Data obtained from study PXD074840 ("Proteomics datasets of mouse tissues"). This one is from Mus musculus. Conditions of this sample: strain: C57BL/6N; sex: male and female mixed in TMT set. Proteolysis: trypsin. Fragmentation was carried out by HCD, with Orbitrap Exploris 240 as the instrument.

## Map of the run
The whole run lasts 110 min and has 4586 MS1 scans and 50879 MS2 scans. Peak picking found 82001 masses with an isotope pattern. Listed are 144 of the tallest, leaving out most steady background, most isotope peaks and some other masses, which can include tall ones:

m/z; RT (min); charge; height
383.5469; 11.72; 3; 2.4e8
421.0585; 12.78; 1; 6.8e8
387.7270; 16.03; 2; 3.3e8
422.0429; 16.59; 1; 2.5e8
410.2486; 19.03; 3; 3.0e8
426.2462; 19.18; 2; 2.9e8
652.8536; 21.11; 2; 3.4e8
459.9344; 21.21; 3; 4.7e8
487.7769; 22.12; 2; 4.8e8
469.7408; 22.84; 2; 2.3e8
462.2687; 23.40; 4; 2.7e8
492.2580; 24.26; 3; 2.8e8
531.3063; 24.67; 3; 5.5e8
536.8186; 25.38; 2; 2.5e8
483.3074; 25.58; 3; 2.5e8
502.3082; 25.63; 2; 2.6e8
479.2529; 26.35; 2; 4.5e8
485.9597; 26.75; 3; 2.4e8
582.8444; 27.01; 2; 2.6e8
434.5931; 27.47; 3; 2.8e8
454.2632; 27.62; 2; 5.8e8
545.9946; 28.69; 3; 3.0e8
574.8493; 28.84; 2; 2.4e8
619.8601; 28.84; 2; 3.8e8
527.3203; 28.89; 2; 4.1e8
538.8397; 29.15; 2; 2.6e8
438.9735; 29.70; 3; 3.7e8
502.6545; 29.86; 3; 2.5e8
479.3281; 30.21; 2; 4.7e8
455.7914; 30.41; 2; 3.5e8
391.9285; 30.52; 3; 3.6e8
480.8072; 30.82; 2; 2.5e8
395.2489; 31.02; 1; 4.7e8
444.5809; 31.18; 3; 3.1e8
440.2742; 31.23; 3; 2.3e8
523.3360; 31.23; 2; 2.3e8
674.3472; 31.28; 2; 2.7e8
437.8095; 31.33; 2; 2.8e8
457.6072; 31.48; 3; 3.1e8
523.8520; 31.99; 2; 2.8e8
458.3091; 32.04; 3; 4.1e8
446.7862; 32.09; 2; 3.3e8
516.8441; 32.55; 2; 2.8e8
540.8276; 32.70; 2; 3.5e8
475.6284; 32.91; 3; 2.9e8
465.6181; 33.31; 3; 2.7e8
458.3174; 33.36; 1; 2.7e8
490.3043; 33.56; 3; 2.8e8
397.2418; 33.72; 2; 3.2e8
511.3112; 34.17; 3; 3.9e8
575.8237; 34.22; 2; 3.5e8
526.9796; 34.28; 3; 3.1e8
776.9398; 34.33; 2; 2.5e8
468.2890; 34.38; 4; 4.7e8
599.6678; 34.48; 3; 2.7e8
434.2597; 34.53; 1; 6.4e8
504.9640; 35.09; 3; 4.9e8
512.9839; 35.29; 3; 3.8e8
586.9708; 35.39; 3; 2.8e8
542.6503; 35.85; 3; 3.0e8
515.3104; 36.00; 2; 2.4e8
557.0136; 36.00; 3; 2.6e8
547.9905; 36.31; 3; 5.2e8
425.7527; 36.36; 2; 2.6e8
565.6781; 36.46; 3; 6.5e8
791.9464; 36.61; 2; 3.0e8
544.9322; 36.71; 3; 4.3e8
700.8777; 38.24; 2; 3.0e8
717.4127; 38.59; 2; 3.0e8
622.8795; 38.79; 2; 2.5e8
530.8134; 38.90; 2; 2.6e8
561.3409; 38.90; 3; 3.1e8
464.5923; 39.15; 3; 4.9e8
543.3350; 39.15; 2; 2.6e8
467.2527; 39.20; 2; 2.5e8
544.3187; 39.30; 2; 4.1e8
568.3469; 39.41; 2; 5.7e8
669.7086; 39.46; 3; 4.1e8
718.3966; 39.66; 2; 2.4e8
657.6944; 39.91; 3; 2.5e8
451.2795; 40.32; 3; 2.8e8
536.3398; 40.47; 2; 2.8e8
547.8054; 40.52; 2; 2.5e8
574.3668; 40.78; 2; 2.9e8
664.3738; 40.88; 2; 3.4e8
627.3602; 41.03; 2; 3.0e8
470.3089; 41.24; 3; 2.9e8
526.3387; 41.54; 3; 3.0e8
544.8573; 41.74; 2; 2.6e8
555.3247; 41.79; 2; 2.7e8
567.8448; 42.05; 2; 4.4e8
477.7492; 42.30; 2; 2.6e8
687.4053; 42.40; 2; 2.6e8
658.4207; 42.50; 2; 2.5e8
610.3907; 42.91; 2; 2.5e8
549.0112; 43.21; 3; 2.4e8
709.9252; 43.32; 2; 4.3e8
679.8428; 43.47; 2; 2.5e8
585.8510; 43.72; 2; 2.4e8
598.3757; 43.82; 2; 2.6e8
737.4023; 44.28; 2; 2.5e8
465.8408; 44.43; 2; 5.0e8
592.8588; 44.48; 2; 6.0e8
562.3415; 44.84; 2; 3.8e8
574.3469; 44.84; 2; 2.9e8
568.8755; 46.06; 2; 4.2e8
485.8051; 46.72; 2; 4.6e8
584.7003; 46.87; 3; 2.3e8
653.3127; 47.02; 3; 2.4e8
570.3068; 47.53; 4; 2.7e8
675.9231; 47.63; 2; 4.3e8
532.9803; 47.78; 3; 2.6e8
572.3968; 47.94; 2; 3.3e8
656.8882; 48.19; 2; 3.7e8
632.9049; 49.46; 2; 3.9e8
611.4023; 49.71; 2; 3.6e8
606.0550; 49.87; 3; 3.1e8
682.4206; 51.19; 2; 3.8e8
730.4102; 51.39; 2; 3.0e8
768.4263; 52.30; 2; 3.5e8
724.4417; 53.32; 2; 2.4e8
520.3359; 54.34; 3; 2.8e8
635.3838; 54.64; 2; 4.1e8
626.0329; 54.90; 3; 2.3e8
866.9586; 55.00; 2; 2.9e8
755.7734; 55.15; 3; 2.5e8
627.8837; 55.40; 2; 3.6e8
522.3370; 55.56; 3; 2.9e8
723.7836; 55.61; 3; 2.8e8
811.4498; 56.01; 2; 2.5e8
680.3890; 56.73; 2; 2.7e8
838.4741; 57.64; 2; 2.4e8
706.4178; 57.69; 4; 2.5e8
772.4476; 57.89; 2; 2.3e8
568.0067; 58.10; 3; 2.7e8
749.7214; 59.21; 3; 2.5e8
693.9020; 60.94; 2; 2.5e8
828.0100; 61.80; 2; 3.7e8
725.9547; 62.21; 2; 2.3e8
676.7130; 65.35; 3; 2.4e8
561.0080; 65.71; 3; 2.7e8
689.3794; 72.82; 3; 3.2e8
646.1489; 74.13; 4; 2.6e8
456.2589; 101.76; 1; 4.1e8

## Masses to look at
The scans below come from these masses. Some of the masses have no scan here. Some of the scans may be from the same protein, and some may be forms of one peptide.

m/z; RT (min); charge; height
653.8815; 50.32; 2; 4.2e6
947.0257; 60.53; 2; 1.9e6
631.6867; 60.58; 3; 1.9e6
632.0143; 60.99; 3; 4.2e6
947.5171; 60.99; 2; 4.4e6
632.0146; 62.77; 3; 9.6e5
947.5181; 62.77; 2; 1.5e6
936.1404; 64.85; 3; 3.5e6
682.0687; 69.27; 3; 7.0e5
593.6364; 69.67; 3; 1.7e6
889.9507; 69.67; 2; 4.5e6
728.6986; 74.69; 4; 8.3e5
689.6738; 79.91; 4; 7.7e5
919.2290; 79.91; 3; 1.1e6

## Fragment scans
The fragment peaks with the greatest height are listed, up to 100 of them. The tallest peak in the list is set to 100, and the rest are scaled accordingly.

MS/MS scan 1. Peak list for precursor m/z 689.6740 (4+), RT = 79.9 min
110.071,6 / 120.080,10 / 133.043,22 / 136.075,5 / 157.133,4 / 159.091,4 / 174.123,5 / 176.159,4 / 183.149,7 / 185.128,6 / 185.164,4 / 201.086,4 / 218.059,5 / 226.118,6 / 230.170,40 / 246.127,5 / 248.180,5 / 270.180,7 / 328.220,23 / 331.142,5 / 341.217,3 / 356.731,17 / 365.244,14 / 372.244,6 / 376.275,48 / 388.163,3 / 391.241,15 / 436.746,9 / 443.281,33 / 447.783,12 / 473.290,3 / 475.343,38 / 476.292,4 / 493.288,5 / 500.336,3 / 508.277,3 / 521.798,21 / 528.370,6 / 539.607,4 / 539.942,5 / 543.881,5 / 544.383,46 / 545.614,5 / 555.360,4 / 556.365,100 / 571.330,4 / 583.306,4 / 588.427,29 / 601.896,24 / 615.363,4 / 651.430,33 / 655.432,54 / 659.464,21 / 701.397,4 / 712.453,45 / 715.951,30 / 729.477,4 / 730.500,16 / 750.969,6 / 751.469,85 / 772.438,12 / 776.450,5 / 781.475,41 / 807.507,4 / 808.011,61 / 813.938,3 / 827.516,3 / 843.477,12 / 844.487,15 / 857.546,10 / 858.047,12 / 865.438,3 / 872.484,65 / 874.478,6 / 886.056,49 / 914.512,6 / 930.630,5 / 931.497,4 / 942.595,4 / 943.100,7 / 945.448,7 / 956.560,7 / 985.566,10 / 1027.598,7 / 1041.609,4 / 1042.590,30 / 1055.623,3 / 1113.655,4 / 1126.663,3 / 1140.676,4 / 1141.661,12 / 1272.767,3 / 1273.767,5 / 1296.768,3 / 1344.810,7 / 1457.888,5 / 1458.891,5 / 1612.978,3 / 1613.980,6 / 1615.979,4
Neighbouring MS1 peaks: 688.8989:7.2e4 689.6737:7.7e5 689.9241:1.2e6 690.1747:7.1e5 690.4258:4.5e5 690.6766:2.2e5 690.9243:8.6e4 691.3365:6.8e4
Peak labels: 376.275 = y1 +K(tmt) | 475.343 = y2 +V | 588.427 = y3 +L | 659.464 = y4 +A | 730.500 = y5 +A | 544.383 = y6++ +K(tmt) | 601.896 = y7++ +D | 651.430 = y8++ +V | 715.951 = y9++ +E | 751.469 = y10++ +A | 808.011 = y11++ +I | 857.546 = y12++ +V | 886.056 = y13++ +G | 942.595 = y14++ +I | 372.244 = b2 +(tmt)-AA | 443.281 = b3 +A | 556.365 = b4 +I | 655.432 = b5 +V | 712.453 = b6 +G | 872.484 = b7 +C(cam) | 985.566 = b8 +I | 1042.590 = b9 +G | 1141.661 = b10 +V | 528.370 = a4 | 844.487 = a7 | 1113.655 = a10 | 157.133 = int AI-CO | 185.128 = int AI | 201.086 = int AE | 218.059 = int GC(cam) | 270.180 = int IVG | 331.142 = int GC(cam)I | 341.217 = int AIVG | 388.163 = int GC(cam)IG | 473.290 = int DK(tmt) | 500.336 = int K(tmt)AA | 615.363 = int DK(tmt)AA | 701.397 = int EVDK(tmt) | 133.043 = imm. C(cam) | 230.170 = tag ion | 858.047 = y12++ M+1 | 943.100 = y14++ M+1
Suggested sequence: (tmt)-AAAIVGC(cam)IGVIAEVDK(tmt)AALVK(tmt) - 99%
From: Urocanate hydratase (Uroc1, Q8VC12)

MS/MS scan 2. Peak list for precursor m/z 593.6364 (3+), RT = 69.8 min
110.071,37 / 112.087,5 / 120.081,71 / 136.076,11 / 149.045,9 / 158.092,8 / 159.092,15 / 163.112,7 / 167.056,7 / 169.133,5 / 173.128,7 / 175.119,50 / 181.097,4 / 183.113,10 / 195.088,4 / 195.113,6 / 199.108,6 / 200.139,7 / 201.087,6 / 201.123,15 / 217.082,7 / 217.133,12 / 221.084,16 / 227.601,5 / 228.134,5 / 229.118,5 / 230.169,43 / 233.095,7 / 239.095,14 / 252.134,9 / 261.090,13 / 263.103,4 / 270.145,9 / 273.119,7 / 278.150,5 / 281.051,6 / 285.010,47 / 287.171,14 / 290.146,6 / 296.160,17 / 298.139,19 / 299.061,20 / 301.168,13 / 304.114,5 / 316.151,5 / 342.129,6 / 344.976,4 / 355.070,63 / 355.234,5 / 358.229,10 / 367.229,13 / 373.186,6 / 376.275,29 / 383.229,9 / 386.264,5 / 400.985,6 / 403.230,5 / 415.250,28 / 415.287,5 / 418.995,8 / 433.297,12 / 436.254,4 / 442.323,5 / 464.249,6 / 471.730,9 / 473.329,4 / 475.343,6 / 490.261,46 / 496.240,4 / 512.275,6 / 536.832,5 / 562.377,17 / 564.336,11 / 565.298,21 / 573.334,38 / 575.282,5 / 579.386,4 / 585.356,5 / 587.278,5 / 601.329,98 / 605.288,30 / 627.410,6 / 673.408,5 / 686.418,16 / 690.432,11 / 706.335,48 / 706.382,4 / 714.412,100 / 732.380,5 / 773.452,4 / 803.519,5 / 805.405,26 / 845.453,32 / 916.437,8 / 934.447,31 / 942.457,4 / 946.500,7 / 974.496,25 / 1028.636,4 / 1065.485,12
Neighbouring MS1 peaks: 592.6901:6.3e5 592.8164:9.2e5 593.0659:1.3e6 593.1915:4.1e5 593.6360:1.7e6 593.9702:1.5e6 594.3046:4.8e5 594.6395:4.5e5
Peak labels: 175.119 = y1 +R | 290.146 = y2 +D | 403.230 = y3 +L | 490.261 = y4 +S | 605.288 = y5 +D | 706.335 = y6 +T | 805.405 = y7 +V | 934.447 = y8 +E | 1065.485 = y9 +M | 358.229 = b1 +(tmt)-Q | 415.250 = b2 +G | 601.329 = b3 +W | 714.412 = b4 +L | 845.453 = b5 +M | 974.496 = b6 +E | 158.092 = y1-NH3 | 273.119 = y2-NH3 | 587.278 = y5-H2O | 916.437 = y8-H2O | 573.334 = a3 | 686.418 = a4 | 946.500 = a6 | 173.128 = int VT-CO | 183.113 = int VT-H2O | 201.123 = int VT | 217.082 = int TD | 229.118 = int EV | 233.095 = int ME-CO | 261.090 = int ME | 298.139 = int VTD-H2O | 304.114 = int TDS | 316.151 = int VTD | 112.087 = imm. R-NH3 | 159.092 = imm. W | 230.169 = tag ion
Suggested sequence: (tmt)-QGWLMEVTDSLDR - 99%
From: Urocanate hydratase (Uroc1, Q8VC12)

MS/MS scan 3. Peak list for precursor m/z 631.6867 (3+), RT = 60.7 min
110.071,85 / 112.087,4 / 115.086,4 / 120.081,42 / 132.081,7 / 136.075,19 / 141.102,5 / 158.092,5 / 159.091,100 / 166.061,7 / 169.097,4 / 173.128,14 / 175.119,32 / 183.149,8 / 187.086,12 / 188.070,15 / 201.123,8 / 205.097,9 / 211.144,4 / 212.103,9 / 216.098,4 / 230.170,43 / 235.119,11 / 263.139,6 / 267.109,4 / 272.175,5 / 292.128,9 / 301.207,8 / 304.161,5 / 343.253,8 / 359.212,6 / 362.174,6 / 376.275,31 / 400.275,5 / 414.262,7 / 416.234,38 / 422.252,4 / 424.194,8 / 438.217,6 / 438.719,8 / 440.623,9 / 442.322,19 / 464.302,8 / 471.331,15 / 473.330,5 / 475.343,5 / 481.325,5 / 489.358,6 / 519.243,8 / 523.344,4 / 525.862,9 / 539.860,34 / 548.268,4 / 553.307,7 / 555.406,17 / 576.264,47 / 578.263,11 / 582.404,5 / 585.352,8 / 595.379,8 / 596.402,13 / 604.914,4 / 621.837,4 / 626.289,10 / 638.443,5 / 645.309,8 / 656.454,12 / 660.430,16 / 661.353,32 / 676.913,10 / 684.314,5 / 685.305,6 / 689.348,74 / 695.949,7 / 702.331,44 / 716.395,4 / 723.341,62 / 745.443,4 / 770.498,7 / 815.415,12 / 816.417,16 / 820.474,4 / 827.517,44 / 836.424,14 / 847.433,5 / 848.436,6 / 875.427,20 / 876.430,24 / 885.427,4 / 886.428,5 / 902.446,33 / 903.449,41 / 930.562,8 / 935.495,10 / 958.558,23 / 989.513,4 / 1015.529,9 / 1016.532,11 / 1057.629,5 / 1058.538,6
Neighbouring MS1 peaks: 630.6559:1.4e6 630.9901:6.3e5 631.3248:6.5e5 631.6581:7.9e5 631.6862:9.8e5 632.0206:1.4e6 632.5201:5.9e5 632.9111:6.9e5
Peak labels: 175.119 = y1 +R | 626.289 = y5 | 723.341 = y6 +P | 362.174 = y6++ | 836.424 = y7 +I | 935.495 = y8 +V | 343.253 = b1 +(tmt)-L | 442.322 = b2 +V | 555.406 = b3 +I | 656.454 = b4 +T | 770.498 = b5 +N | 827.517 = b6 +G | 958.558 = b7 +M | 1057.629 = b8 +V | 158.092 = y1-NH3 | 638.443 = b4-H2O | 930.562 = a7 | 112.087 = imm. R-NH3 | 136.075 = imm. Y | 230.170 = tag ion
Suggested sequence: (tmt)-LVITNGMVIPNYSSR - 99%
From: Urocanate hydratase (Uroc1, Q8VC12)

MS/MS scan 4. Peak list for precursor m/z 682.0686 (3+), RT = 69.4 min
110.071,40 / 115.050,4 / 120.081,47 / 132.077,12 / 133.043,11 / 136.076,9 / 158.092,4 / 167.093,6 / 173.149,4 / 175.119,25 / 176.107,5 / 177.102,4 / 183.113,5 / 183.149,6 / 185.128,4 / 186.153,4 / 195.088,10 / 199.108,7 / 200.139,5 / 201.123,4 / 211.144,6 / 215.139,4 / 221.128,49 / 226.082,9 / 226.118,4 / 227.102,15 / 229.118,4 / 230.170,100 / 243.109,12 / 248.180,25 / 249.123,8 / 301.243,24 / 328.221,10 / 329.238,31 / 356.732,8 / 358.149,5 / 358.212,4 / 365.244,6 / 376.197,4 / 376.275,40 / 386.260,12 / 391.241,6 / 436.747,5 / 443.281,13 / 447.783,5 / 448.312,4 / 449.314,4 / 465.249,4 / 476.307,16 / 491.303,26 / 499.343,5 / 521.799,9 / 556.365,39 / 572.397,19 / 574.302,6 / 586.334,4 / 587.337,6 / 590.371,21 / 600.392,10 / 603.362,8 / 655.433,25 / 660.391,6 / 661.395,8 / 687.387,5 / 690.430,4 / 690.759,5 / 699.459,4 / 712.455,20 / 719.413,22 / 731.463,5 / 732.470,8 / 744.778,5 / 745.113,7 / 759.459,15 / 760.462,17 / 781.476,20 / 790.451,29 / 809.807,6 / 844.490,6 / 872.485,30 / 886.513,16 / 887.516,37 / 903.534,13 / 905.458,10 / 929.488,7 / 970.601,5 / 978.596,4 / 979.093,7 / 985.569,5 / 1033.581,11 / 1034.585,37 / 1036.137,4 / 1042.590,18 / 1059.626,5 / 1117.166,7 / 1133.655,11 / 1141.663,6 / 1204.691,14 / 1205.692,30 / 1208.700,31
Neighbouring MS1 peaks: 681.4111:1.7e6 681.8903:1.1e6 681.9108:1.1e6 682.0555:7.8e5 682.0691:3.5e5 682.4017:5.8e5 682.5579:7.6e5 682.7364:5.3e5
Compared with scan 1, this peptide measures about 711.48 Da lighter. The peaks in common include that scan's b4, b5, b6, b7, b8, b9, b10 and y1.
Peak labels: 376.275 = y1 +K(tmt) | 491.303 = y2 +D | 590.371 = y3 +V | 719.413 = y4 +E | 790.451 = y5 +A | 903.534 = y6 +I | 1059.626 = y8 +GV | 443.281 = b3 +(tmt)-AAA | 556.365 = b4 +I | 655.433 = b5 +V | 712.455 = b6 +G | 872.485 = b7 +C(cam) | 985.569 = b8 +I | 1042.590 = b9 +G | 1141.663 = b10 +V | 886.513 = y6-NH3 | 521.799 = y8-NH3++ | 844.490 = a7 | 133.043 = imm. C(cam) | 230.170 = tag ion
Suggested sequence: (tmt)-AAAIVGC(cam)IGVIAEVDK(tmt) - 99%
From: Urocanate hydratase (Uroc1, Q8VC12)
Another precursor seems to contribute: (tmt)-VFPSVPLFAR, charge 2, m/z 681.41; its peaks: 175.119 = y1 | 476.307 = b2 | 603.362 = y5 | 660.391 = b4 | 759.459 = b5 | 1033.581 = y9

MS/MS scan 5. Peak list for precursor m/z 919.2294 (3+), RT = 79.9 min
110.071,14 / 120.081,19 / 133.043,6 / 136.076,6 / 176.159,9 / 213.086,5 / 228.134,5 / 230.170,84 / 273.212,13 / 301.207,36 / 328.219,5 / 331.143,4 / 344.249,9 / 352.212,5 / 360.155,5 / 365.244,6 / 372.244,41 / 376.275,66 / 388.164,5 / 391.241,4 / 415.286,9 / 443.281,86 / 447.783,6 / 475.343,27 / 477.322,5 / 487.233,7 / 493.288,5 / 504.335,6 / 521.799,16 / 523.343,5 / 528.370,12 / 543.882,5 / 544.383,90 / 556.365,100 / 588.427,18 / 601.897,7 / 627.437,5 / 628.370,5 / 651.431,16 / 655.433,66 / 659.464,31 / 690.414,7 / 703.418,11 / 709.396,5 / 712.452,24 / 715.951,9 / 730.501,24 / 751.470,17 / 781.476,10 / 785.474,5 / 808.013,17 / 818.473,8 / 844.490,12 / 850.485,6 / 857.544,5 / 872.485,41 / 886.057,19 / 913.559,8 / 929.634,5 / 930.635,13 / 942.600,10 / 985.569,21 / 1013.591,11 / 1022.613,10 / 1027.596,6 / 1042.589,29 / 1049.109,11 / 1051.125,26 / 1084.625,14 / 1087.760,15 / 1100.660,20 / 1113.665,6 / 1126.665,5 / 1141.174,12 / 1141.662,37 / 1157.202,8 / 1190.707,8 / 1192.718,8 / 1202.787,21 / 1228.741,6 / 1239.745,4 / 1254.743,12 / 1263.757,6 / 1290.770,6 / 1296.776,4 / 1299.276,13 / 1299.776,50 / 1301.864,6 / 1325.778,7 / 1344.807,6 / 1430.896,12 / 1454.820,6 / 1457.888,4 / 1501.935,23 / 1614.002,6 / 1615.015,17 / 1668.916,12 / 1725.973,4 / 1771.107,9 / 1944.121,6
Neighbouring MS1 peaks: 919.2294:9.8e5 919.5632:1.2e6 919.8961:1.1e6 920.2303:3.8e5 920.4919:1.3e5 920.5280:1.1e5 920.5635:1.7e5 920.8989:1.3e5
Same neutral mass as scan 1, in a different charge state and at about the same time. Recurring here: that scan's y7++, y8++, y9++, y10++, y11++, y12++, y13++ and y14++.
Peak labels: 376.275 = y1 +K(tmt) | 475.343 = y2 +V | 588.427 = y3 +L | 659.464 = y4 +A | 730.501 = y5 +A | 1087.760 = y6 +K(tmt) | 544.383 = y6++ | 1202.787 = y7 +D | 601.897 = y7++ | 1301.864 = y8 +V | 651.431 = y8++ | 1430.896 = y9 +E | 715.951 = y9++ | 1501.935 = y10 +A | 751.470 = y10++ | 1615.015 = y11 +I | 808.013 = y11++ | 857.544 = y12++ +V | 1771.107 = y13 +G | 886.057 = y13++ | 942.600 = y14++ +I | 1022.613 = y15++ +C(cam) | 1051.125 = y16++ +G | 1100.660 = y17++ +V | 1157.202 = y18++ +I | 1192.718 = y19++ +A | 301.207 = b1 +(tmt)-A | 372.244 = b2 +A | 443.281 = b3 +A | 556.365 = b4 +I | 655.433 = b5 +V | 712.452 = b6 +G | 872.485 = b7 +C(cam) | 985.569 = b8 +I | 1042.589 = b9 +G | 1141.662 = b10 +V | 1254.743 = b11 +I | 1325.778 = b12 +A | 1454.820 = b13 +E | 1668.916 = b15 +VD | 1013.591 = b16++ +K(tmt) | 1049.109 = b17++ +A | 1084.625 = b18++ +A | 1141.174 = b19++ +L | 1190.707 = b20++ +V | 273.212 = a1 | 344.249 = a2 | 415.286 = a3 | 528.370 = a4 | 627.437 = a5 | 844.490 = a7 | 1113.665 = a10 | 913.559 = p-NH3+++ | 331.143 = int GC(cam)I | 388.164 = int GC(cam)IG | 133.043 = imm. C(cam) | 230.170 = tag ion
Suggested sequence: (tmt)-AAAIVGC(cam)IGVIAEVDK(tmt)AALVK(tmt) - 99%
From: Urocanate hydratase (Uroc1, Q8VC12)

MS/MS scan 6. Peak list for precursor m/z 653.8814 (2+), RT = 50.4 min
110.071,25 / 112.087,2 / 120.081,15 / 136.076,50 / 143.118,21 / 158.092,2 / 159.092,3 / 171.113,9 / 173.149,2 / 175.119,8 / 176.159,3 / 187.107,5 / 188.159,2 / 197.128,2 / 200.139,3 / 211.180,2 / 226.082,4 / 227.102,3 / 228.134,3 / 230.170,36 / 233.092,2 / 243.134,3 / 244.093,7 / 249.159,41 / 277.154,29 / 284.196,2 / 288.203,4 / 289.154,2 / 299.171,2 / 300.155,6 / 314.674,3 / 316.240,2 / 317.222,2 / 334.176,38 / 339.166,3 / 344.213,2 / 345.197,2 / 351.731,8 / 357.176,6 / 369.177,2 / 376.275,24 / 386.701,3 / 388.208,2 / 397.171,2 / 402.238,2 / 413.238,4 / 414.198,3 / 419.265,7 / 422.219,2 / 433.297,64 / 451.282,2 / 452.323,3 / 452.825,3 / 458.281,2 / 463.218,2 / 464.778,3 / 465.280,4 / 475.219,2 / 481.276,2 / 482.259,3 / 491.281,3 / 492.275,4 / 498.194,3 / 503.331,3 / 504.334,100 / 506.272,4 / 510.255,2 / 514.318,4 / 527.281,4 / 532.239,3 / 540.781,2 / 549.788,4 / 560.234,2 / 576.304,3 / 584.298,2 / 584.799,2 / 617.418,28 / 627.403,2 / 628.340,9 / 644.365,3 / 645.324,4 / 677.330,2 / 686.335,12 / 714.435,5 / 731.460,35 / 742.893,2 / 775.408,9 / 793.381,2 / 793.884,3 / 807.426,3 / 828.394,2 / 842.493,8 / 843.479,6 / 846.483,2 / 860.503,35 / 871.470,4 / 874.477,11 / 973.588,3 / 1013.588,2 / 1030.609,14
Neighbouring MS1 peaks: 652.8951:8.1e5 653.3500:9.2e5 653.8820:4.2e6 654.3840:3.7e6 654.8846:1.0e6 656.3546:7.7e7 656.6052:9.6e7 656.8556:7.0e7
Peak labels: 376.275 = y1 +K(tmt) | 433.297 = y2 +G | 504.334 = y3 +A | 617.418 = y4 +L | 731.460 = y5 +N | 860.503 = y6 +E | 973.588 = y7 +I | 1030.609 = y8 +G | 277.154 = b2 +YL | 334.176 = b3 +G | 576.304 = b5 +IE | 714.435 = y5-NH3 | 842.493 = y6-H2O | 843.479 = y6-NH3 | 1013.588 = y8-NH3 | 249.159 = a2 | 143.118 = int LG-CO | 171.113 = int LG | 200.139 = int NL-CO | 226.082 = int EN-H2O | 228.134 = int NL | 243.134 = int IE | 244.093 = int EN | 284.196 = int LGI | 299.171 = int NLA | 300.155 = int GIE | 339.166 = int IEN-H2O | 357.176 = int IEN | 413.238 = int LGIE | 414.198 = int GIEN | 136.076 = imm. Y | 230.170 = tag ion
Suggested sequence: YLGIENLAGK(tmt) - 99%
From: Urocanate hydratase (Uroc1, Q8VC12)

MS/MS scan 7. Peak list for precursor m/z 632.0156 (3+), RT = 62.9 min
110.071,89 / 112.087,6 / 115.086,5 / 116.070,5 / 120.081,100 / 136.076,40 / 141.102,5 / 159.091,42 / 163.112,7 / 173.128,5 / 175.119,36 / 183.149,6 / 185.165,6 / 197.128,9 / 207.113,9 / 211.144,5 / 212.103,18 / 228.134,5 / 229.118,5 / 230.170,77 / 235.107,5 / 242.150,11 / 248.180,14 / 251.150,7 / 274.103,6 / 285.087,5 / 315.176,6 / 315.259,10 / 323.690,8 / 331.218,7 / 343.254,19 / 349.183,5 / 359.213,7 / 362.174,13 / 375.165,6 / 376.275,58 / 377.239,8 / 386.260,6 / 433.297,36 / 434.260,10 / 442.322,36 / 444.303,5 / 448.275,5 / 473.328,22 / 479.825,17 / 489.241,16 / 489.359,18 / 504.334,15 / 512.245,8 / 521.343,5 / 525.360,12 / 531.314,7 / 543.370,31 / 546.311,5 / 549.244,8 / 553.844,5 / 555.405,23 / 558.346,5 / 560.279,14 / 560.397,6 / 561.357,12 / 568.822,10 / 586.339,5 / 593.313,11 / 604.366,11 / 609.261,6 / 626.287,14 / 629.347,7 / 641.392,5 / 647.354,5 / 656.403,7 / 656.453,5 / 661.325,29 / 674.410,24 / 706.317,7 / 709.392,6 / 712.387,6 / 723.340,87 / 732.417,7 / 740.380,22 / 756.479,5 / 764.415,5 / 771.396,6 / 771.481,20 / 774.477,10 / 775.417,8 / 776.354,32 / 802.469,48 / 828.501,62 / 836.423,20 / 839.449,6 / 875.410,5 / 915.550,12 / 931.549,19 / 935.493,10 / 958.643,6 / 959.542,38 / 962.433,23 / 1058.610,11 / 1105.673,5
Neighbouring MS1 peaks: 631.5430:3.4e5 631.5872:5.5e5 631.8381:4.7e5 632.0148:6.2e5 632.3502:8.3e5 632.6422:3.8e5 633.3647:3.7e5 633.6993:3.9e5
Compared with scan 3, this peptide measures about 0.99 Da heavier. Recurring here: that scan's b3, b4, y1, y5, y6, y6++, y7 and y8. Moved by the same mass: scan 3's b5 to 771.481, b6 to 828.501, b7 to 959.542, b8 to 1058.610.
Peak labels: 175.119 = y1 +R | 349.183 = y3 +SS | 512.245 = y4 +Y | 626.287 = y5 +N | 723.340 = y6 +P | 362.174 = y6++ | 836.423 = y7 +I | 935.493 = y8 +V | 343.254 = b1 +(tmt)-L | 442.322 = b2 +V | 555.405 = b3 +I | 656.453 = b4 +T | 771.481 = b5 +N(deam) | 828.501 = b6 +G | 959.542 = b7 +M | 1058.610 = b8 +V | 609.261 = y5-NH3 | 706.317 = y6-NH3 | 315.259 = a1 | 931.549 = a7 | 274.103 = int TN(deam)G | 375.165 = int PNY | 112.087 = imm. R-NH3 | 136.076 = imm. Y | 230.170 = tag ion
Suggested sequence: (tmt)-LVITN(deam)GMVIPNYSSR - 99%
From: Urocanate hydratase (Uroc1, Q8VC12)

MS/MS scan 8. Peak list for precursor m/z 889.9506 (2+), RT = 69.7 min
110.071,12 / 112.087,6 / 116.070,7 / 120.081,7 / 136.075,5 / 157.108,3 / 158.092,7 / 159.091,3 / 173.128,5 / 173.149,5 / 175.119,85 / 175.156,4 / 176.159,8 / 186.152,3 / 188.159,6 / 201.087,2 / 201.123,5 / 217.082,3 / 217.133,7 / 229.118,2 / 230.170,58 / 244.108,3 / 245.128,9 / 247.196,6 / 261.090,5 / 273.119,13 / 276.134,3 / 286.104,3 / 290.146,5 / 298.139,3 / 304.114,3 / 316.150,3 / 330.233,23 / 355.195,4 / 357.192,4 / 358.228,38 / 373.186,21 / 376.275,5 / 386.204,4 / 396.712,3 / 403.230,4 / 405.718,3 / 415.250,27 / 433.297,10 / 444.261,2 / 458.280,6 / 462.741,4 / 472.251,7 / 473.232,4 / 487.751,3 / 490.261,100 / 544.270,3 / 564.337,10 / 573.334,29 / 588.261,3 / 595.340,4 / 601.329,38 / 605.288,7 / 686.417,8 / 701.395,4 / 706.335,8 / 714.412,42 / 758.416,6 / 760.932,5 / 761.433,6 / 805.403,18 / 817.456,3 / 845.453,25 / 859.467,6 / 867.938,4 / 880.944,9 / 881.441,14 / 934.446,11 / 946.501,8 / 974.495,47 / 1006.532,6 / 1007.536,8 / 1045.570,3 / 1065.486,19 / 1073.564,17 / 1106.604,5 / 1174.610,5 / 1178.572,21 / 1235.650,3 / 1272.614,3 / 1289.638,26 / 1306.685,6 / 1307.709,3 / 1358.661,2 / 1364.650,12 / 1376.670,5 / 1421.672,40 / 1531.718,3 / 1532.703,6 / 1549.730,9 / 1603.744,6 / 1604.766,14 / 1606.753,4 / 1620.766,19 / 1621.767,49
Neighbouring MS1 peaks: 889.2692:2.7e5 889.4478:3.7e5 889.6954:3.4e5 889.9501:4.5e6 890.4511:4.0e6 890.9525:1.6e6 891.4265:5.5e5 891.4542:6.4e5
The same neutral mass as scan 2, at another charge and at about the same time. Shared peaks include scan 2's y2, y3, y4, y5, y6, y7, y8 and y9.
Peak labels: 175.119 = y1 +R | 290.146 = y2 +D | 403.230 = y3 +L | 490.261 = y4 +S | 605.288 = y5 +D | 706.335 = y6 +T | 805.403 = y7 +V | 934.446 = y8 +E | 1065.486 = y9 +M | 1178.572 = y10 +L | 1364.650 = y11 +W | 1421.672 = y12 +G | 358.228 = b1 +(tmt)-Q | 415.250 = b2 +G | 601.329 = b3 +W | 714.412 = b4 +L | 845.453 = b5 +M | 974.495 = b6 +E | 1073.564 = b7 +V | 1174.610 = b8 +T | 1289.638 = b9 +D | 1376.670 = b10 +S | 157.108 = y1-H2O | 158.092 = y1-NH3 | 273.119 = y2-NH3 | 386.204 = y3-NH3 | 472.251 = y4-H2O | 473.232 = y4-NH3 | 588.261 = y5-NH3 | 1272.614 = b9-NH3 | 1358.661 = b10-H2O | 330.233 = a1 | 573.334 = a3 | 686.417 = a4 | 817.456 = a5 | 946.501 = a6 | 1045.570 = a7 | 880.944 = p-H2O++ | 881.441 = p-NH3++ | 173.128 = int VT-CO | 201.123 = int VT | 217.082 = int TD | 229.118 = int EV | 244.108 = int GW | 261.090 = int ME | 286.104 = int TDS-H2O | 298.139 = int VTD-H2O | 304.114 = int TDS | 316.150 = int VTD | 357.192 = int GWL | 112.087 = imm. R-NH3 | 159.091 = imm. W | 230.170 = tag ion
Suggested sequence: (tmt)-QGWLMEVTDSLDR - 99%
From: Urocanate hydratase (Uroc1, Q8VC12)

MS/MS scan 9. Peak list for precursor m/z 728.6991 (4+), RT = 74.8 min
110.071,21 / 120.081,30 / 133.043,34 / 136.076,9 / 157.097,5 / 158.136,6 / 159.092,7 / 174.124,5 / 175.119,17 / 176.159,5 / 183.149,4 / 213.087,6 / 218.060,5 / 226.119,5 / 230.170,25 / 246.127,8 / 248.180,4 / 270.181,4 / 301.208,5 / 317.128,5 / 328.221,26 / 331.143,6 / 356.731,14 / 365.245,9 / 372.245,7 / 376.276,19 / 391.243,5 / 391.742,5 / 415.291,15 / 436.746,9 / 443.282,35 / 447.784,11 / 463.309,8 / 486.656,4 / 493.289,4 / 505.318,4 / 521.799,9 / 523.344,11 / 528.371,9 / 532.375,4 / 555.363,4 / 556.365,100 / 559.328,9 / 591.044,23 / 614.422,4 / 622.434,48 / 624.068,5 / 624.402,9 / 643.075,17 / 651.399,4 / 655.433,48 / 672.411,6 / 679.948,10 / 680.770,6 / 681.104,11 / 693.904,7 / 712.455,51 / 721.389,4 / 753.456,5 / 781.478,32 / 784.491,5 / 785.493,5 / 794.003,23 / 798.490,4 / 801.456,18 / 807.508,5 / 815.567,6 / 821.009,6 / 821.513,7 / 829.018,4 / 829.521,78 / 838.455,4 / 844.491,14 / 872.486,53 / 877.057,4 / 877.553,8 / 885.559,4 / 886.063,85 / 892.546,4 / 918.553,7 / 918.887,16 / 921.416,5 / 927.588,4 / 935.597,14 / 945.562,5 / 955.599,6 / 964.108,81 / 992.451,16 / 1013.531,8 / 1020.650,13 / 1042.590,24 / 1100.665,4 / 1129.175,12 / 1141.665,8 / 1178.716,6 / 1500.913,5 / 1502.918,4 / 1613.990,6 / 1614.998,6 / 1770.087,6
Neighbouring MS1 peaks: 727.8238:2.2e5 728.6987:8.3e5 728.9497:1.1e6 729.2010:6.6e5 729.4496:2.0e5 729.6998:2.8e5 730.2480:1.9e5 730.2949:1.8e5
Compared with scan 1, the neutral mass is about 156.10 Da heavier. The peaks in common include scan 1's b2, b3, b4, b5, b6, b7, b9 and b10. Moved by the same mass, divided by the ion's charge: scan 1's y1 to 532.375 (y2 here), y4 to 815.567 (y5 here), y6++ to 622.434 (y7++ here), y7++ to 679.948 (y8++ here), y9++ to 794.003 (y10++ here).
Peak labels: 175.119 = y1 +R | 532.375 = y2 +K(tmt) | 815.567 = y5 +ALV | 622.434 = y7++ +K(tmt)A | 415.291 = y7+++ | 679.948 = y8++ +D | 486.656 = y9+++ +V | 794.003 = y10++ +E | 829.521 = y11++ +A | 886.063 = y12++ +I | 591.044 = y12+++ | 935.597 = y13++ +V | 624.068 = y13+++ | 964.108 = y14++ +G | 643.075 = y14+++ | 1020.650 = y15++ +I | 680.770 = y15+++ | 1100.665 = y16++ +C(cam) | 1129.175 = y17++ +G | 1178.716 = y18++ +V | 301.208 = b1 +(tmt)-A | 372.245 = b2 +A | 443.282 = b3 +A | 556.365 = b4 +I | 655.433 = b5 +V | 712.455 = b6 +G | 872.486 = b7 +C(cam) | 1042.590 = b9 +IG | 1141.665 = b10 +V | 614.422 = y3-NH3 | 785.493 = y10-NH3++ | 821.009 = y11-NH3++ | 877.057 = y12-H2O++ | 877.553 = y12-NH3++ | 955.599 = y14-NH3++ | 528.371 = a4 | 844.491 = a7 | 157.097 = int VG | 218.060 = int GC(cam) | 270.181 = int IVG | 317.128 = int VGC(cam) | 331.143 = int GC(cam)I | 133.043 = imm. C(cam) | 230.170 = tag ion | 624.402 = y13+++ M+1 | 681.104 = y15+++ M+1 | 821.513 = y11-NH3++ M+1
Suggested sequence: (tmt)-AAAIVGC(cam)IGVIAEVDK(tmt)AALVK(tmt)R - 99%
From: Urocanate hydratase (Uroc1, Q8VC12)

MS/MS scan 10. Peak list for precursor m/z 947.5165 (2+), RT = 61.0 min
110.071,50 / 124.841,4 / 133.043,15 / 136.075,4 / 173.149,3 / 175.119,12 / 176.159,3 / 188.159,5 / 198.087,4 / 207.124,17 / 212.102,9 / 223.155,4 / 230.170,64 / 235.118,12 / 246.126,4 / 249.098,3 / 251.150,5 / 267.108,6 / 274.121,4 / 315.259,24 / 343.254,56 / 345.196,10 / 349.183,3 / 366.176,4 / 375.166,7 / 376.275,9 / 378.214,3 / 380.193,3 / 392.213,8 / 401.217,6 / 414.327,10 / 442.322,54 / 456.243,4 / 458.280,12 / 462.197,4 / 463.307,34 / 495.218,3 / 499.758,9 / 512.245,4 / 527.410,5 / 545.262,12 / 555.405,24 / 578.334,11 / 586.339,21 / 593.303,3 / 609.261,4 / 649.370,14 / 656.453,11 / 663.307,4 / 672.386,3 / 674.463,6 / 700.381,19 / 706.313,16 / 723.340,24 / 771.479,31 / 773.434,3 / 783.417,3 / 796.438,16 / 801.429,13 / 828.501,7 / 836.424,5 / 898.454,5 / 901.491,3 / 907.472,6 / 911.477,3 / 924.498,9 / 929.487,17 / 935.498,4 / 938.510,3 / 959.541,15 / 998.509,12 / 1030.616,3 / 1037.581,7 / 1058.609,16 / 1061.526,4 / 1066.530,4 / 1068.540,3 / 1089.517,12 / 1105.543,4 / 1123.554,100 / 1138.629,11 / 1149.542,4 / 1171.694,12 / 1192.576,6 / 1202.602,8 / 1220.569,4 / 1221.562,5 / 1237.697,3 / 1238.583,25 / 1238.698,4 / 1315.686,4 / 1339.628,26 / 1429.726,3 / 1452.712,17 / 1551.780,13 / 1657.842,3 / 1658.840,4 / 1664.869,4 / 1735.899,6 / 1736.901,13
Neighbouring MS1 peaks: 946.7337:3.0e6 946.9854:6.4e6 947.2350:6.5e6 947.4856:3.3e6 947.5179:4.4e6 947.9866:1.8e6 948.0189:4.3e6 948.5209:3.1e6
The same neutral mass as scan 7, in a different charge state, but 2 min earlier. The peaks in common include scan 7's b7, b8, y1, y3, y4, y6, y7 and y8.
Peak labels: 175.119 = y1 +R | 349.183 = y3 +SS | 512.245 = y4 +Y | 723.340 = y6 +PN | 836.424 = y7 +I | 935.498 = y8 +V | 1066.530 = y9 +M | 1123.554 = y10 +G | 1238.583 = y11 +N(deam) | 1339.628 = y12 +T | 1452.712 = y13 +I | 1551.780 = y14 +V | 343.254 = b1 +(tmt)-L | 442.322 = b2 +V | 555.405 = b3 +I | 656.453 = b4 +T | 771.479 = b5 +N(deam) | 828.501 = b6 +G | 959.541 = b7 +M | 1058.609 = b8 +V | 1171.694 = b9 +I | 495.218 = y4-NH3 | 609.261 = y5-NH3 | 706.313 = y6-NH3 | 1105.543 = y10-H2O | 1220.569 = y11-H2O | 1221.562 = y11-NH3 | 315.259 = a1 | 414.327 = a2 | 527.410 = a3 | 1030.616 = a8 | 938.510 = p-H2O++ | 212.102 = int PN | 375.166 = int PNY | 401.217 = int GMVI | 462.197 = int PNYS | 136.075 = imm. Y | 230.170 = tag ion
Suggested sequence: (tmt)-LVITN(deam)GMVIPNYSSR - 99%
From: Urocanate hydratase (Uroc1, Q8VC12)

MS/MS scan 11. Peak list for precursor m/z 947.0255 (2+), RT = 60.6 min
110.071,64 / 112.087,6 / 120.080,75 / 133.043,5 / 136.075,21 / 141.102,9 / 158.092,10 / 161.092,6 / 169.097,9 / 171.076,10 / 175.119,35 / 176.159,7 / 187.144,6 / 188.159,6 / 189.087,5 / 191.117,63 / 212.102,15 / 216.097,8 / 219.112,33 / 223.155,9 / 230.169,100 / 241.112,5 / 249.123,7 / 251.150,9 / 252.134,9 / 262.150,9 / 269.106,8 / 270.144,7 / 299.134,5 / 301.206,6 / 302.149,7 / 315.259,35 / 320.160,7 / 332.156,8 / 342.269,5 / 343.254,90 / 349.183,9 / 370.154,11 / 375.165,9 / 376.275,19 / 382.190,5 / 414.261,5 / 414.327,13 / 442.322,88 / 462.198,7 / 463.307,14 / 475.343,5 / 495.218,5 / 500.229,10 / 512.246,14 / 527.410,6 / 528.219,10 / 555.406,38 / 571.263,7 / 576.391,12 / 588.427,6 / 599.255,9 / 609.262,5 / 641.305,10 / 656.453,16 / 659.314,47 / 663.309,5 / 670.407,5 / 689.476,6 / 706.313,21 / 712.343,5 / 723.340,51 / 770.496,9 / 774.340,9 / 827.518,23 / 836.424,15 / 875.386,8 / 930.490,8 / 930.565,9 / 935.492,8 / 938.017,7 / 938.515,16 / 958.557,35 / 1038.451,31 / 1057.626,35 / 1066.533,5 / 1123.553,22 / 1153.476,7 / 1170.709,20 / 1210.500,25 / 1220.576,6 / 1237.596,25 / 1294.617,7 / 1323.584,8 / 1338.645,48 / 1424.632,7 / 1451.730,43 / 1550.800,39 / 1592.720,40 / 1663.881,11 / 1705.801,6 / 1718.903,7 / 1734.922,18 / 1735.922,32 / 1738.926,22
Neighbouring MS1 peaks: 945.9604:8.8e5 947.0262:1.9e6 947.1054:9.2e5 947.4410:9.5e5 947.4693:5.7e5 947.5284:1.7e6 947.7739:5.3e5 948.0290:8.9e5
Same neutral mass as scan 3, in a different charge state and at about the same time. Recurring here: that scan's b5, b6, b7, b8, y1, y6, y7 and y8.
Peak labels: 175.119 = y1 +R | 262.150 = y2 +S | 349.183 = y3 +S | 512.246 = y4 +Y | 723.340 = y6 +PN | 836.424 = y7 +I | 935.492 = y8 +V | 1066.533 = y9 +M | 1123.553 = y10 +G | 1237.596 = y11 +N | 1338.645 = y12 +T | 1451.730 = y13 +I | 1550.800 = y14 +V | 343.254 = b1 +(tmt)-L | 442.322 = b2 +V | 555.406 = b3 +I | 656.453 = b4 +T | 770.496 = b5 +N | 827.518 = b6 +G | 958.557 = b7 +M | 1057.626 = b8 +V | 1170.709 = b9 +I | 158.092 = y1-NH3 | 332.156 = y3-NH3 | 495.218 = y4-NH3 | 609.262 = y5-NH3 | 706.313 = y6-NH3 | 1220.576 = y11-NH3 | 315.259 = a1 | 414.327 = a2 | 527.410 = a3 | 930.565 = a7 | 938.017 = p-H2O++ | 938.515 = p-NH3++ | 212.102 = int PN | 216.097 = int TN | 375.165 = int PNY | 462.198 = int PNYS | 112.087 = imm. R-NH3 | 136.075 = imm. Y | 230.169 = tag ion
Suggested sequence: (tmt)-LVITNGMVIPNYSSR - 99%
From: Urocanate hydratase (Uroc1, Q8VC12)

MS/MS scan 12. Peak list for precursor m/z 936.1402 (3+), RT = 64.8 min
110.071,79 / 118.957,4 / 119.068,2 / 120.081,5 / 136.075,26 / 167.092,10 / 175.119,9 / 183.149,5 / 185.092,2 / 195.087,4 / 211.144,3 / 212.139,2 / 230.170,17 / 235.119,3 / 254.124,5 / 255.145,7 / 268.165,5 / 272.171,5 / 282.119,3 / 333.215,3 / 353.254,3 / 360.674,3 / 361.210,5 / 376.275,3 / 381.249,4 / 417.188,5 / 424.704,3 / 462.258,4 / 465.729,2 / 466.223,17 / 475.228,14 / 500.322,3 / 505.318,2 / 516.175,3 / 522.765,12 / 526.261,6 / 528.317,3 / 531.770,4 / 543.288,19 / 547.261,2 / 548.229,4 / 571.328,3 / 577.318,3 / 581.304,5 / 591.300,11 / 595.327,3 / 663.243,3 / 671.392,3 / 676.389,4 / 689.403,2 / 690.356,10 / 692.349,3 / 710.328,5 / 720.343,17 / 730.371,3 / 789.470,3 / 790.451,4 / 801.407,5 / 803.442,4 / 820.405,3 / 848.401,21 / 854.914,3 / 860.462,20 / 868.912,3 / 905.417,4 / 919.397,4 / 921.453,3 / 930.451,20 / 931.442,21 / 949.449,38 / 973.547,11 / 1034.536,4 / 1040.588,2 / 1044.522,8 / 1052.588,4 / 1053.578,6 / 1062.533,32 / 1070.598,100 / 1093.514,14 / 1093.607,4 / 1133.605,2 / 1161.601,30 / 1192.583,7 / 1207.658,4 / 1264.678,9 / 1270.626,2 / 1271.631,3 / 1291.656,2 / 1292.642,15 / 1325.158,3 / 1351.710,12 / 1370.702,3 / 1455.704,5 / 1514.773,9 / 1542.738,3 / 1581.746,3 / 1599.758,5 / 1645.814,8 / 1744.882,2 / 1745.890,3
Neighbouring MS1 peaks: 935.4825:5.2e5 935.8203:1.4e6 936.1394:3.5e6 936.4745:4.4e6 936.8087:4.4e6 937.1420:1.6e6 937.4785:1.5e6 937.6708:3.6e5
Peak labels: 175.119 = y1 +R | 272.171 = y2 +P | 543.288 = y5 +PSS | 690.356 = y6 +F | 803.442 = y7 +L | 860.462 = y8 +G | 973.547 = y9 +L | 1070.598 = y10 +P | 1207.658 = y11 +H | 1264.678 = y12 +G | 1351.710 = y13 +S | 1514.773 = y14 +Y | 1645.814 = y15 +M | 1744.882 = y16 +V | 361.210 = b1 +(tmt)-M | 462.258 = b2 +T | 591.300 = b3 +E | 720.343 = b4 +E | 848.401 = b5 +Q | 949.449 = b6 +T | 1062.533 = b7 +L | 1161.601 = b8 +V | 1292.642 = b9 +M | 1455.704 = b10 +Y | 1542.738 = b11 +S | 1599.758 = b12 +G | 868.912 = b13++ +H | 255.145 = y2-NH3 | 526.261 = y5-NH3 | 1052.588 = y10-H2O | 1053.578 = y10-NH3 | 595.327 = y11-H2O++ | 931.442 = b6-H2O | 1044.522 = b7-H2O | 1581.746 = b12-H2O | 333.215 = a1 | 692.349 = a4 | 820.405 = a5 | 921.453 = a6 | 1034.536 = a7 | 1133.605 = a8 | 167.092 = int GH-CO | 183.149 = int PL-CO | 185.092 = int PS | 195.087 = int GH | 211.144 = int PL | 235.119 = int HP | 268.165 = int PLG | 282.119 = int SGH | 381.249 = int PLGL | 528.317 = int PLGLF | 110.071 = imm. H | 120.081 = imm. F | 136.075 = imm. Y | 230.170 = tag ion | 1745.890 = y16 M+1
Suggested sequence: (tmt)-MTEEQTLVMYSGHPLGLFPSSPR - 99%
From: Urocanate hydratase (Uroc1, Q8VC12)

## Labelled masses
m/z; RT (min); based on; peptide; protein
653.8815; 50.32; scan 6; YLGIENLAGK(tmt); Uroc1
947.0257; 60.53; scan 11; (tmt)-LVITNGMVIPNYSSR; Uroc1
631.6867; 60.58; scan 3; (tmt)-LVITNGMVIPNYSSR; Uroc1
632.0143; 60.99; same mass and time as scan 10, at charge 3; (tmt)-LVITN(deam)GMVIPNYSSR; Uroc1
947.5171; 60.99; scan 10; (tmt)-LVITN(deam)GMVIPNYSSR; Uroc1
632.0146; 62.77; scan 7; (tmt)-LVITN(deam)GMVIPNYSSR; Uroc1
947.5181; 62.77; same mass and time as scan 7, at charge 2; (tmt)-LVITN(deam)GMVIPNYSSR; Uroc1
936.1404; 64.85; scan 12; (tmt)-MTEEQTLVMYSGHPLGLFPSSPR; Uroc1
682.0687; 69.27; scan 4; (tmt)-AAAIVGC(cam)IGVIAEVDK(tmt); Uroc1
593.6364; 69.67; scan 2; (tmt)-QGWLMEVTDSLDR; Uroc1
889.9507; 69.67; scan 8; (tmt)-QGWLMEVTDSLDR; Uroc1
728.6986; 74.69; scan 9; (tmt)-AAAIVGC(cam)IGVIAEVDK(tmt)AALVK(tmt)R; Uroc1
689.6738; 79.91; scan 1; (tmt)-AAAIVGC(cam)IGVIAEVDK(tmt)AALVK(tmt); Uroc1
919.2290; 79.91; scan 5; (tmt)-AAAIVGC(cam)IGVIAEVDK(tmt)AALVK(tmt); Uroc1

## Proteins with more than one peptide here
- Scans 1, 2, 3, 4, 5, 6, 7, 8, 9, 10, 11 and 12: 7 peptides of Urocanate hydratase (Uroc1, Q8VC12). These scans cover residues 148-170, 174-188, 233-242, 259-280 and 283-295 of its 676 residues.